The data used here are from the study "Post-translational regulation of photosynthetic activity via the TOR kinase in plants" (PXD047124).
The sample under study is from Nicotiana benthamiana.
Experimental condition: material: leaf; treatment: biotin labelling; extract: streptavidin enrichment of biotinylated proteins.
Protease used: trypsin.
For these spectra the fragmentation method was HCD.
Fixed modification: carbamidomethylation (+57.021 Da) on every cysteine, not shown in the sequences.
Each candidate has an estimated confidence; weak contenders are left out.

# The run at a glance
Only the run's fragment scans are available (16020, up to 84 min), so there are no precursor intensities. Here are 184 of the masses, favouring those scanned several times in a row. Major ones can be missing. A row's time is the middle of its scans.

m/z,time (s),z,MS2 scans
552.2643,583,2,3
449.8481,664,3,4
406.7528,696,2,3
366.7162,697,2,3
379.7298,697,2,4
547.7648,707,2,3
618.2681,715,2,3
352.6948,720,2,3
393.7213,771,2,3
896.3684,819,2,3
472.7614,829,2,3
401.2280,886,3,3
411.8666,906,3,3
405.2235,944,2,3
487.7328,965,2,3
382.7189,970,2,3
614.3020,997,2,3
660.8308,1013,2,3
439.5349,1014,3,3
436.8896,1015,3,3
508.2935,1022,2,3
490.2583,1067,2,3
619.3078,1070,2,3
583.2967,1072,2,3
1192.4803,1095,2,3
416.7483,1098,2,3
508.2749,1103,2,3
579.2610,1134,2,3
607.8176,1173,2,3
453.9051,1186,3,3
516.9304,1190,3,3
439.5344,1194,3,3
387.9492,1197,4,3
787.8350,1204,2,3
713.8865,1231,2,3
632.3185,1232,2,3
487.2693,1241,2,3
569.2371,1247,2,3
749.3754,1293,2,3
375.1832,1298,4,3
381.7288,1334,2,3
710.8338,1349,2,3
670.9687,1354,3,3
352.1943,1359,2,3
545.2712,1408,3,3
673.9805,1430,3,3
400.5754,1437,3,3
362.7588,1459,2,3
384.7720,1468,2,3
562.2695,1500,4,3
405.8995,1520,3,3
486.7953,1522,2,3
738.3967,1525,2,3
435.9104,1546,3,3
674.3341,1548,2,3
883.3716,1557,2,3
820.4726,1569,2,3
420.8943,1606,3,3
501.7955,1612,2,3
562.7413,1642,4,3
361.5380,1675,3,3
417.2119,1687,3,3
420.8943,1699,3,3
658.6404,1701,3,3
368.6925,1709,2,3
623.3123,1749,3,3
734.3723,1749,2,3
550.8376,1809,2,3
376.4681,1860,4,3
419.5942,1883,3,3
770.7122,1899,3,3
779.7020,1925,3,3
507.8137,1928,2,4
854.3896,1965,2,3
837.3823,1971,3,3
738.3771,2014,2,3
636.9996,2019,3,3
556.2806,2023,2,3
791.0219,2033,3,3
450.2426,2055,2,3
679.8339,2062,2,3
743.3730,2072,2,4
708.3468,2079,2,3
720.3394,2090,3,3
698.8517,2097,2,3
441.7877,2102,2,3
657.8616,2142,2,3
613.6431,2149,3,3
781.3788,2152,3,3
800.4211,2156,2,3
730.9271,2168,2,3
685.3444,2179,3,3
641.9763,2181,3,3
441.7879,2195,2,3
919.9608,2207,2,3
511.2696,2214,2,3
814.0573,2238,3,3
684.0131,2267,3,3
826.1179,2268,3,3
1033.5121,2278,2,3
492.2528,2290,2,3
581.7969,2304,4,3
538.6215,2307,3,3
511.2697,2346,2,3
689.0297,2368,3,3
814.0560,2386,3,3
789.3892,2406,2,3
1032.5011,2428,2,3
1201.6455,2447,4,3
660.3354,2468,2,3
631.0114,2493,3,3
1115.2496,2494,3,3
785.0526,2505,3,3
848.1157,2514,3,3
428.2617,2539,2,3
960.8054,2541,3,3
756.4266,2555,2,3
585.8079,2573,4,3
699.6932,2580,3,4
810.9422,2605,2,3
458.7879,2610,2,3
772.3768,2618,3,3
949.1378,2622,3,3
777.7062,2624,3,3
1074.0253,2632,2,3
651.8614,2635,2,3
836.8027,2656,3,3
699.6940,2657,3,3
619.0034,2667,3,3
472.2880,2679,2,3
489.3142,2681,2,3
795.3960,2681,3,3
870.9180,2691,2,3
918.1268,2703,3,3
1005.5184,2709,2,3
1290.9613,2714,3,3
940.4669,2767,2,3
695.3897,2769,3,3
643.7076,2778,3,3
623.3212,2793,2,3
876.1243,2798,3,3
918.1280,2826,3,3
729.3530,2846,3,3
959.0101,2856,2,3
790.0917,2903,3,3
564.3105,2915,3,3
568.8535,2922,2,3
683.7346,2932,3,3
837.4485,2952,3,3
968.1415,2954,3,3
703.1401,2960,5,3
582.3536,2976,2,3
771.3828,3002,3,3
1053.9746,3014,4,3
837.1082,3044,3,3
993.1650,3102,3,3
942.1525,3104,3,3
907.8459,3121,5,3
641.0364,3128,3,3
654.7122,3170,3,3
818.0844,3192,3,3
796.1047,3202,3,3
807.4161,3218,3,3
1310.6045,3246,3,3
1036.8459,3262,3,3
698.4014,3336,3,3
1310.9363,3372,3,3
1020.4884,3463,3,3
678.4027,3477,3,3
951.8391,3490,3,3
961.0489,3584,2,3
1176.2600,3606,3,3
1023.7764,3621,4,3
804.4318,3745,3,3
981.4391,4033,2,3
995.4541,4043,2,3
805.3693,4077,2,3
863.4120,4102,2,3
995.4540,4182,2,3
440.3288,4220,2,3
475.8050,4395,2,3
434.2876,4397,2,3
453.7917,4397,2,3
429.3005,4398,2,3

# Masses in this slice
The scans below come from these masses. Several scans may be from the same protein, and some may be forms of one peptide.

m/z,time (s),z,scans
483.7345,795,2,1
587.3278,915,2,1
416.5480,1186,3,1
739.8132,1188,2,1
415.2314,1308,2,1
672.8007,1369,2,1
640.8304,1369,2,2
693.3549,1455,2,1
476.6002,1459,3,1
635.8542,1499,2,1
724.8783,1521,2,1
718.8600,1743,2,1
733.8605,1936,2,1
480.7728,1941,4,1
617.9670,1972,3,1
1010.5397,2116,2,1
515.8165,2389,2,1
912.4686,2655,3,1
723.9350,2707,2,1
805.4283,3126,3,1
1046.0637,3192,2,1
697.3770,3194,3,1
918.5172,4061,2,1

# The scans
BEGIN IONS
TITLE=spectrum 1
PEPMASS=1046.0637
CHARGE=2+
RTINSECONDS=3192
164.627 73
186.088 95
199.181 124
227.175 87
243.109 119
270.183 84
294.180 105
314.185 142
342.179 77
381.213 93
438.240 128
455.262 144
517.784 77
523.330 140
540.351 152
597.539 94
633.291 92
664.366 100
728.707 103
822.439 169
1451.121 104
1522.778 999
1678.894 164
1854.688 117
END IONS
Labelled peaks: {"y2": 294.180, "y6": 664.366, "y8": 822.439, "y14": 1522.778, "y16": 1678.894, "b2": 227.175, "a2": 199.181, "internal-GQ": 186.088, "internal-GQG": 243.109, "internal-GQGV": 342.179}
Putative peptide: LIGQGVPDDFLISAAVAEFK via the M+1 peak
Match confidence: high

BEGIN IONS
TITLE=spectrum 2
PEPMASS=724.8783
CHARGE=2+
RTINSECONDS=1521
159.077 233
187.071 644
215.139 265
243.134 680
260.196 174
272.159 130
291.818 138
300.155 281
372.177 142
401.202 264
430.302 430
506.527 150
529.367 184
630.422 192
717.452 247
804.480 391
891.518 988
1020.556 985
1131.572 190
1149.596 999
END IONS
Labelled peaks: {"y2": 260.196, "y4": 430.302, "y5": 529.367, "y6": 630.422, "y7": 717.452, "y8": 804.480, "y9": 891.518, "y10": 1020.556, "y11": 1149.596, "b2": 187.071, "b3": 300.155, "y11-H2O": 1131.572, "a2": 159.077, "a3": 272.159, "internal-EI-CO": 215.139, "internal-EI": 243.134, "internal-EIE": 372.177}
Putative peptide: GEIEESSSTVGLLK
Match confidence: very high

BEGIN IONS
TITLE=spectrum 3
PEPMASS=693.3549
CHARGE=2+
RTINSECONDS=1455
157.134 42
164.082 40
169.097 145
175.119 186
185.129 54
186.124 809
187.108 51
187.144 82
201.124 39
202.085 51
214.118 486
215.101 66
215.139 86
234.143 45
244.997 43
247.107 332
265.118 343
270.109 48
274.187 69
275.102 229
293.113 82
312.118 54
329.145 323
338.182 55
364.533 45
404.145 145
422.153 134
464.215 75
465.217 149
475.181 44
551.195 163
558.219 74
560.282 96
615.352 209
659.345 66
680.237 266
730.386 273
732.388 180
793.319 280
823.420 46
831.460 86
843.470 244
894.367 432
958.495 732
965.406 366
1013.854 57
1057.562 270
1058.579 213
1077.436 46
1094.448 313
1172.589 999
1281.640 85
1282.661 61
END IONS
Labelled peaks: {"y1": 175.119, "y2": 274.187, "y5": 615.352, "y6": 730.386, "y7": 843.470, "y8": 958.495, "y9": 1057.562, "y10": 1172.589, "b2": 214.118, "b3": 329.145, "b3-NH3": 312.118, "a2": 186.124, "internal-VD-CO": 187.108, "internal-VD": 215.101}
Putative peptide: NVDVDLDNQVVR
Match confidence: very high

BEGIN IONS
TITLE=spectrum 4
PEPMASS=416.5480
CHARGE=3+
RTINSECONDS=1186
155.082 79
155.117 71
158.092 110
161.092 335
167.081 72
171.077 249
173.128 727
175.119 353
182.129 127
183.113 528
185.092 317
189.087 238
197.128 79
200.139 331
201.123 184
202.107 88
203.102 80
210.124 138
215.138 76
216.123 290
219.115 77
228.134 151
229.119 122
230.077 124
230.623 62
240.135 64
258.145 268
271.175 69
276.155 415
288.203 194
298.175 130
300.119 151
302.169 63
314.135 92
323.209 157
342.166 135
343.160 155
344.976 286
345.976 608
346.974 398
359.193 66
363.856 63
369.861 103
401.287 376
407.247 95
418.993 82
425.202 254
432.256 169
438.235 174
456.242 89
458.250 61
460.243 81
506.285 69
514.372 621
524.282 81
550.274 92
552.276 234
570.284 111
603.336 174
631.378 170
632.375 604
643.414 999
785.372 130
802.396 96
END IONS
Labelled peaks: none
Putative peptide: no peptide assigned

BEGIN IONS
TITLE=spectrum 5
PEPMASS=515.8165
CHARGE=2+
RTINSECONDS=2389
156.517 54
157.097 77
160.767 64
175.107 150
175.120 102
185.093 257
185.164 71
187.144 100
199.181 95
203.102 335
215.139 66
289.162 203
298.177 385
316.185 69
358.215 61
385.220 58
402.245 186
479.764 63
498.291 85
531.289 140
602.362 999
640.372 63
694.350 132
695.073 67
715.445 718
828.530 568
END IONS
Labelled peaks: {"y1": 175.120, "y3": 289.162, "y4": 402.245, "y6": 602.362, "y7": 715.445, "y8": 828.530, "b2": 203.102, "b3": 316.185, "y4-NH3": 385.220, "b2-H2O": 185.093, "b3-H2O": 298.177, "b5-H2O": 498.291, "a2": 175.107, "internal-TL-CO": 187.144, "internal-TL": 215.139}
Putative peptide: TTLLSLLGGR
Match confidence: very high

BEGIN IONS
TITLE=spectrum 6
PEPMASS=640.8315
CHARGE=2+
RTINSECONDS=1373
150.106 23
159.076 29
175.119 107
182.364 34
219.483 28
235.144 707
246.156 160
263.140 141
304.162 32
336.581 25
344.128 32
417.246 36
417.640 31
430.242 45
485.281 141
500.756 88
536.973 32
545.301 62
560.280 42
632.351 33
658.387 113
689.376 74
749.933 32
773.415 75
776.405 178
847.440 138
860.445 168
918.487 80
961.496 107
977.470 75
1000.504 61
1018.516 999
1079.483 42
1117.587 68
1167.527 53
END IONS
Labelled peaks: {"y1": 175.119, "y2": 304.162, "y3": 417.246, "y4": 545.301, "y5": 658.387, "y6": 773.415, "y7": 860.445, "y8": 961.496, "y9": 1018.516, "y10": 1117.587, "b2": 263.140, "y9-H2O": 1000.504, "y9-H2O 2+": 500.756, "a2": 235.144, "internal-GT": 159.076}
Putative peptide: YVGTSDLQLER
Match confidence: high

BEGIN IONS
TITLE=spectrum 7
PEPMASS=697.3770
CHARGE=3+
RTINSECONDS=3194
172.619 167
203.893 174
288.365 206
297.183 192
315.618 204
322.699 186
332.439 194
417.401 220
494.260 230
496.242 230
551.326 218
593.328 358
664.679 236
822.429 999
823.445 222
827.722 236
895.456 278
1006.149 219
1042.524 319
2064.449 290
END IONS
Labelled peaks: {"y4": 494.260, "y5": 593.328, "y8": 822.429, "b9": 895.456, "b10": 1042.524, "b6-NH3": 551.326}
Putative peptide: LIGQGVPDDFLISAAVAEFK
Match confidence: high

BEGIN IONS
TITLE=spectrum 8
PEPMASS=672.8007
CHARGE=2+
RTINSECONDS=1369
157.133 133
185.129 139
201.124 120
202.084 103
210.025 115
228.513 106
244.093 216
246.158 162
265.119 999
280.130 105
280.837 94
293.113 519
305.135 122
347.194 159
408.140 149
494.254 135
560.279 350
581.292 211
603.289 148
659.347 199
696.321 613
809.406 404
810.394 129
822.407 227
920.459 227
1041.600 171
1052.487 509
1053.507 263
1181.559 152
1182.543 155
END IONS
Labelled peaks: {"y3": 347.194, "y4": 494.254, "y5": 581.292, "y6": 696.321, "y7": 809.406, "y9": 1052.487, "b2": 293.113, "b3": 408.140, "a2": 265.119, "internal-DQ": 244.093}
Putative peptide: YEDQIDSFAEK
Match confidence: very high

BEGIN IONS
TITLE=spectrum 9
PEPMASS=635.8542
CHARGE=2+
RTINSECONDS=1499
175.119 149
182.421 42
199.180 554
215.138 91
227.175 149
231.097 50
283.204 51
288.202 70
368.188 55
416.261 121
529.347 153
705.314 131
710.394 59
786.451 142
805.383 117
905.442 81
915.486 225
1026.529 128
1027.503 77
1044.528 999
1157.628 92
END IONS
Labelled peaks: {"y1": 175.119, "y2": 288.202, "y3": 416.261, "y4": 529.347, "y6": 786.451, "y7": 915.486, "y8": 1044.528, "y9": 1157.628, "b2": 227.175, "y8-H2O": 1026.529, "y8-NH3": 1027.503, "a2": 199.180}
Putative peptide: IIEEEQLQLR
Match confidence: very high

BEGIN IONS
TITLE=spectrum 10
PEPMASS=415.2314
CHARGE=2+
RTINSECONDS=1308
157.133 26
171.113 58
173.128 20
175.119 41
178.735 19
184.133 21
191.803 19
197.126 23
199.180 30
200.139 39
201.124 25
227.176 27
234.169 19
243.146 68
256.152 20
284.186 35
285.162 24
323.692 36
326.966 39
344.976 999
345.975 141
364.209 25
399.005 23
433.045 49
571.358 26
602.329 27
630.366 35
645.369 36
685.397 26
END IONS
Labelled peaks: none
Putative peptide: unknown

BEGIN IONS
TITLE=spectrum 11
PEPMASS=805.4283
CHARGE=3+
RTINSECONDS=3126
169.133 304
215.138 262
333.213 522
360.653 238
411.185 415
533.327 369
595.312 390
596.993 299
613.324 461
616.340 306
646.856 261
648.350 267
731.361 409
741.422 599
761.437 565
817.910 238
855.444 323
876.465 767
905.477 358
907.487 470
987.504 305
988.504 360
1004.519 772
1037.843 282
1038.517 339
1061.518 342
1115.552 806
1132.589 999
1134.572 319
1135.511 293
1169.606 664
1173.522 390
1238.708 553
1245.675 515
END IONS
Labelled peaks: {"y3": 333.213, "y5": 533.327, "y6": 648.350, "y7": 761.437, "y8": 876.465, "y9": 1004.519, "y10": 1132.589, "y11": 1245.675, "b6": 613.324, "b8": 855.444, "b11": 1169.606, "y4-NH3 2+": 215.138, "y9-NH3": 987.504, "y10-NH3": 1115.552, "b4-H2O": 411.185, "b6-H2O": 595.312, "b10-H2O": 1038.517, "y9-NH3 isotope": 988.504}
Putative peptide: EALDLALESNLIQQDLDSISVK
Match confidence: high

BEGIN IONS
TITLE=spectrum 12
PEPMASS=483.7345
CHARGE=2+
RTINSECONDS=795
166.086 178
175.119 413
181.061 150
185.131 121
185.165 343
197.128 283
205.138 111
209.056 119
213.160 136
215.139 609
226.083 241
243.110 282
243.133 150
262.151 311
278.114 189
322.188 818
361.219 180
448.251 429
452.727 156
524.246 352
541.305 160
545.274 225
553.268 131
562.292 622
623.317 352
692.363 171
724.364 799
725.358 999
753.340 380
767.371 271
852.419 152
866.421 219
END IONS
Labelled peaks: {"y1": 175.119, "y2": 322.188, "y4": 524.246, "y5": 623.317, "y6": 724.364, "y7": 852.419, "b2": 243.110, "b2-NH3": 226.083}
Putative peptide: NQTVSDFR
Match confidence: very high

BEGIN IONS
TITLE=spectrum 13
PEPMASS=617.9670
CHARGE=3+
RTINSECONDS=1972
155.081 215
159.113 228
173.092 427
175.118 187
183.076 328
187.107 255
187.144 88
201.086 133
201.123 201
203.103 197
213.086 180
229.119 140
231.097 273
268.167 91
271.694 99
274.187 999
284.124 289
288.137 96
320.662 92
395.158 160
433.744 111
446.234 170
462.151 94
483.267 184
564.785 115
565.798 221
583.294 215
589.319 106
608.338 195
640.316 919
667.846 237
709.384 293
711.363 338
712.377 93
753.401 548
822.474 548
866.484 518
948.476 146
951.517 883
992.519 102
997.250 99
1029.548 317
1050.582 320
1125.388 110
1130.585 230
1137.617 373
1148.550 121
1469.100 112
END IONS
Labelled peaks: {"y1": 175.118, "y2": 274.187, "y4": 446.234, "y5": 583.294, "y6": 640.316, "y6 2+": 320.662, "y7": 753.401, "y8": 866.484, "y8 2+": 433.744, "y9": 1029.548, "y10": 1130.585, "y10 2+": 565.798, "y12 2+": 667.846, "y13 2+": 711.363, "b2": 201.086, "b2-H2O": 183.076, "b3-H2O": 284.124, "a2": 173.092, "internal-TE-CO": 203.103, "internal-TE-H2O": 213.086, "internal-TE": 231.097}
Putative peptide: EATESGFTYLLGHGDVR
Match confidence: very high

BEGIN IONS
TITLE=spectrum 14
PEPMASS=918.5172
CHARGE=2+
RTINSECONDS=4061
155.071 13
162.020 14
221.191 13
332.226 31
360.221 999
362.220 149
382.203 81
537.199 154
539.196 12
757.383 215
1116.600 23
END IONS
Labelled peaks: none
Putative peptide: unassigned

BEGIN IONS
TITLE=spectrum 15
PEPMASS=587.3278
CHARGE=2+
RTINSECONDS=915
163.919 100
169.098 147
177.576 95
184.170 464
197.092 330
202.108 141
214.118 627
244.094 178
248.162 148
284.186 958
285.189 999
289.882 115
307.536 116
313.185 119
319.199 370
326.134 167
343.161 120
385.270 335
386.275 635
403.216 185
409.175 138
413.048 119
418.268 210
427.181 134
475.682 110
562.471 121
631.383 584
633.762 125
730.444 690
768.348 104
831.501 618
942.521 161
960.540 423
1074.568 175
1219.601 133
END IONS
Labelled peaks: {"y2": 248.162, "y3": 319.199, "y4": 418.268, "y6": 631.383, "y7": 730.444, "y8": 831.501, "y9": 960.540, "y10": 1074.568, "b2": 214.118, "b3": 343.161, "y9-H2O": 942.521, "b2-NH3": 197.092, "b3-NH3": 326.134, "b4-NH3": 427.181, "internal-NE": 244.094}
Putative peptide: VNETVNVVATK
Match confidence: high
Other possibilities: VNETVNVVTAK (very low)
The evidence is split between these peptides.

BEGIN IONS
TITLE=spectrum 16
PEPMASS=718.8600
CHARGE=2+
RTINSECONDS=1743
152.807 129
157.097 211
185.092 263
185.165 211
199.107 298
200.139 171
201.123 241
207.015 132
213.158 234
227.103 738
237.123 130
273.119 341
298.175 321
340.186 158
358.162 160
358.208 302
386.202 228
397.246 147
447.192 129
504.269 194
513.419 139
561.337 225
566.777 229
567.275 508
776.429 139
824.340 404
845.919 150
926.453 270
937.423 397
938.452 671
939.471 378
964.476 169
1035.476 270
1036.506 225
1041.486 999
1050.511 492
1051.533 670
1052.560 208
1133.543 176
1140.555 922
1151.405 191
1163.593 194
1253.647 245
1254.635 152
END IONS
Labelled peaks: {"y7": 824.340, "y8": 937.423, "y9": 1050.511, "y10": 1163.593, "b3": 273.119, "b4": 386.202, "y2-H2O": 200.139, "y2-NH3": 201.123, "b9-H2O": 938.452, "a4": 358.208}
Putative peptide: ASNILIDDNFDAK via the M+1 peak
Match confidence: moderate

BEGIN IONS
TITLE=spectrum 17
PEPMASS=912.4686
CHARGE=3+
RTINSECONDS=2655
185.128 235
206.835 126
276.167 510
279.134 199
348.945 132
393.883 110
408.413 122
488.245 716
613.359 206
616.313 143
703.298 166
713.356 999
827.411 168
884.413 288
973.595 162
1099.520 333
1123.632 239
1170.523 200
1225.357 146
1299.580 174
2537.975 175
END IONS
Labelled peaks: {"y2": 276.167, "y4": 488.245, "y6": 616.313, "y7": 713.356, "y8": 827.411, "y9": 884.413, "y11": 1099.520, "y13": 1299.580, "b2": 185.128, "b6": 613.359, "b11": 1123.632}
Putative peptide: LALTDVTPAQLLAEEATNGNPGAPDTR
Match confidence: high

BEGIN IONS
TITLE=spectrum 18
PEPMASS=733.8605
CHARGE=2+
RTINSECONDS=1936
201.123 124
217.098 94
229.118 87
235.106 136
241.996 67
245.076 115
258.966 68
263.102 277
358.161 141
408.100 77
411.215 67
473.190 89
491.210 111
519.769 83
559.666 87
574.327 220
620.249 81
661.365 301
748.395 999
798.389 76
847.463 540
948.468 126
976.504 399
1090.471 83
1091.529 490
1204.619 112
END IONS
Labelled peaks: {"y6": 574.327, "y7": 661.365, "y8": 748.395, "y9": 847.463, "y10": 976.504, "y11": 1091.529, "y12": 1204.619, "b2": 263.102, "b4": 491.210, "b5": 620.249, "a2": 235.106, "internal-LS": 201.123, "internal-DL": 229.118, "internal-DE": 245.076, "internal-LDE": 358.161, "internal-DLDE": 473.190}
Putative peptide: FDLDEVSSGAALSR
Match confidence: very high

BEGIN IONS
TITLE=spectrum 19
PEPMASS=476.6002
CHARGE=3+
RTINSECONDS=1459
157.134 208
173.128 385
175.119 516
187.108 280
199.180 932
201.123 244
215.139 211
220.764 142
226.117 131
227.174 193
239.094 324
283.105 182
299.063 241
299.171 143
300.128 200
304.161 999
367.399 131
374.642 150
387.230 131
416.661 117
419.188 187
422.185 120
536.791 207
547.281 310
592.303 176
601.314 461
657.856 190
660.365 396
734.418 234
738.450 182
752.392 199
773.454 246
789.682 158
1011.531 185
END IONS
Labelled peaks: {"y1": 175.119, "y2": 304.161, "y3": 419.188, "y4": 547.281, "y5": 660.365, "y6": 773.454, "y6 2+": 387.230, "y9 2+": 536.791, "y10 2+": 601.314, "y11 2+": 657.856, "b2": 227.174, "y10-H2O 2+": 592.303, "a2": 199.180, "internal-GQL": 299.171, "internal-NGQ": 300.128}
Putative peptide: LLENGQLLKDER
Match confidence: very high

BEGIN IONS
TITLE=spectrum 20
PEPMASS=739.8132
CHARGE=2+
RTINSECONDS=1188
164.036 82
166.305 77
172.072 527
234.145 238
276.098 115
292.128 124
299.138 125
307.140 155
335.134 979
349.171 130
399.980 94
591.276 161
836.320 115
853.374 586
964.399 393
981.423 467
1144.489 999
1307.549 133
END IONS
Labelled peaks: {"y2": 234.145, "y3": 349.171, "y5": 591.276, "y7": 853.374, "y8": 981.423, "y9": 1144.489, "y10": 1307.549, "b2": 172.072, "b3": 335.134, "y8-NH3": 964.399, "a3": 307.140, "internal-YQ": 292.128}
Putative peptide: NGYYQDFNQDSK
Match confidence: very high

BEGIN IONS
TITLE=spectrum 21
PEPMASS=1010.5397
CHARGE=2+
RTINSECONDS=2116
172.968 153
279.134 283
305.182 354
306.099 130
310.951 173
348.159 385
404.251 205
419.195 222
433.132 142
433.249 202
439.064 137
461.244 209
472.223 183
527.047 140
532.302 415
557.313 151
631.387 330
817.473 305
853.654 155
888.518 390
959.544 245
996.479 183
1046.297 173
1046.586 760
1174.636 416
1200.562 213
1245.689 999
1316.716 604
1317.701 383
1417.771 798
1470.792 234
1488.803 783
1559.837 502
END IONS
Labelled peaks: {"y3": 305.182, "y4": 404.251, "y5": 532.302, "y6": 631.387, "y8": 817.473, "y9": 888.518, "y10": 959.544, "y11": 1046.586, "y12": 1174.636, "y13": 1245.689, "y14": 1316.716}
Putative peptide: LSMIATSAAQSAASVVQVGTK
Match confidence: very high

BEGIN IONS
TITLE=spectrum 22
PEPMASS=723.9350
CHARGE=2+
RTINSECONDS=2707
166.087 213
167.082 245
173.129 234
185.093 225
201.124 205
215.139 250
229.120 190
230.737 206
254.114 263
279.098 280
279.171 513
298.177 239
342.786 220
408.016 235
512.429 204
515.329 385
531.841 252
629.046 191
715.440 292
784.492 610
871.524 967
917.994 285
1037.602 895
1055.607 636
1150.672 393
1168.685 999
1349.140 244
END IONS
Labelled peaks: {"y1": 166.087, "y2": 279.171, "b7": 784.492, "b8": 871.524, "b10": 1055.607, "b11": 1168.685, "b10-H2O": 1037.602, "b11-H2O": 1150.672, "internal-SP-H2O": 167.082, "internal-LS-CO": 173.129, "internal-SP": 185.093, "internal-LS": 201.124, "internal-IT": 215.139, "internal-LSP": 298.177}
Putative peptide: KITNLTLSPSIIF
Match confidence: high

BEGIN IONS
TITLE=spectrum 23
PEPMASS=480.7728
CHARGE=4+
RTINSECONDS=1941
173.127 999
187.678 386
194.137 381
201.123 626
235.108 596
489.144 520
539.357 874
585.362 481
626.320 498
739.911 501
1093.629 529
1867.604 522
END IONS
Labelled peaks: {"y3 2+": 173.127, "y5": 539.357, "y9": 1093.629, "y13 2+": 739.911, "internal-SL": 201.123}
Putative peptide: IQSLAEGKPWRDPPVVK
Match confidence: high

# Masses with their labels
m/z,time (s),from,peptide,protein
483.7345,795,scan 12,NQTVSDFR,a variant or close relative of Probable ADP-ribosylation factor GTPase-activating protein AGD6 (A0A1S4CG53)
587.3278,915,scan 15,VNETVNVVATK,a variant or close relative of Probable ADP-ribosylation factor GTPase-activating protein AGD6 (A0A1S4CG53)
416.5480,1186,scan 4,no label,-
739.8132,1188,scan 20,NGYYQDFNQDSK,Probable ADP-ribosylation factor GTPase-activating protein AGD6 (A0A1S4CG53)
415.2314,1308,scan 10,no label,-
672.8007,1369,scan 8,YEDQIDSFAEK,Reticulon-like protein (A0A1S4CRU9)
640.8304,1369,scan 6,YVGTSDLQLER,Tubulin beta chain (A0A1U7VT94)
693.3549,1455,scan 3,NVDVDLDNQVVR,Superoxide dismutase copper chaperone (A0A1U7VLA2)
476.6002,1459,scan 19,LLENGQLLKDER,a variant or close relative of Epsin-3 isoform X1 (A0A1U7WH03)
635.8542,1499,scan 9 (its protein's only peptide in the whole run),IIEEEQLQLR,Uncharacterized protein LOC104247738 (A0A1U7YJG1) (rests on one peptide)
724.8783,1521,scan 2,GEIEESSSTVGLLK,Potassium transporter (A0A1U7Y1C3)
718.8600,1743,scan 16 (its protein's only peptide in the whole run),ASNILIDDNFDAK via the M+1 peak (uncertain),"non-specific serine/threonine protein kinase (A0A1U7VP62), if the peptide is right (rests on one peptide)"
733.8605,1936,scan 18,FDLDEVSSGAALSR,ABC transporter G family member 22-like isoform X1 (A0A1U7YDB4)
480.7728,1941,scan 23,IQSLAEGKPWRDPPVVK,Probable ADP-ribosylation factor GTPase-activating protein AGD6 (A0A1S4CG53)
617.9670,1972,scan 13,EATESGFTYLLGHGDVR,Potassium transporter (A0A1U7Y1C3)
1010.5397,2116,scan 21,LSMIATSAAQSAASVVQVGTK,Probable ADP-ribosylation factor GTPase-activating protein AGD6 (A0A1S4CG53)
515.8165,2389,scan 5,TTLLSLLGGR,ABC transporter G family member 22-like isoform X1 (A0A1U7YDB4)
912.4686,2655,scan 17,LALTDVTPAQLLAEEATNGNPGAPDTR,Epsin-3 isoform X1 (A0A1U7WH03)
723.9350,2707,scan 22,KITNLTLSPSIIF,psbC
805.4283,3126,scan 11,EALDLALESNLIQQDLDSISVK,Potassium transporter (A0A1U7Y1C3)
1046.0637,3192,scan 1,LIGQGVPDDFLISAAVAEFK via the M+1 peak,Superoxide dismutase copper chaperone (A0A1U7VLA2)
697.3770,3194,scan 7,LIGQGVPDDFLISAAVAEFK,Superoxide dismutase copper chaperone (A0A1U7VLA2)
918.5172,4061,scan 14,no label,-

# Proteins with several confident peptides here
- Scans 1, 3 and 7: 2 peptides of Superoxide dismutase copper chaperone (LOC104219749, A0A1U7VLA2, Nicotiana sylvestris). These scans cover residues 124-135 and 158-177 of its 313 residues.
- Scans 2, 11 and 13: 3 peptides of Potassium transporter (LOC104239602, A0A1U7Y1C3, Nicotiana sylvestris). These scans cover residues 4-17, 698-719 and 780-796 of its 843 residues.
- Scans 5 and 18: 2 peptides of ABC transporter G family member 22-like isoform X1 (LOC104243313, A0A1U7YDB4, Nicotiana sylvestris). These scans cover residues 80-93 and 196-205 of its 744 residues.
- Scans 12, 15, 20, 21 and 23: 5 peptides of Probable ADP-ribosylation factor GTPase-activating protein AGD6 (LOC107818571, A0A1S4CG53, Nicotiana tabacum) or of its close relatives.
- Scans 17 and 19: 2 peptides of Epsin-3 isoform X1 (LOC104224062, A0A1U7WH03, Nicotiana sylvestris) or of its close relatives.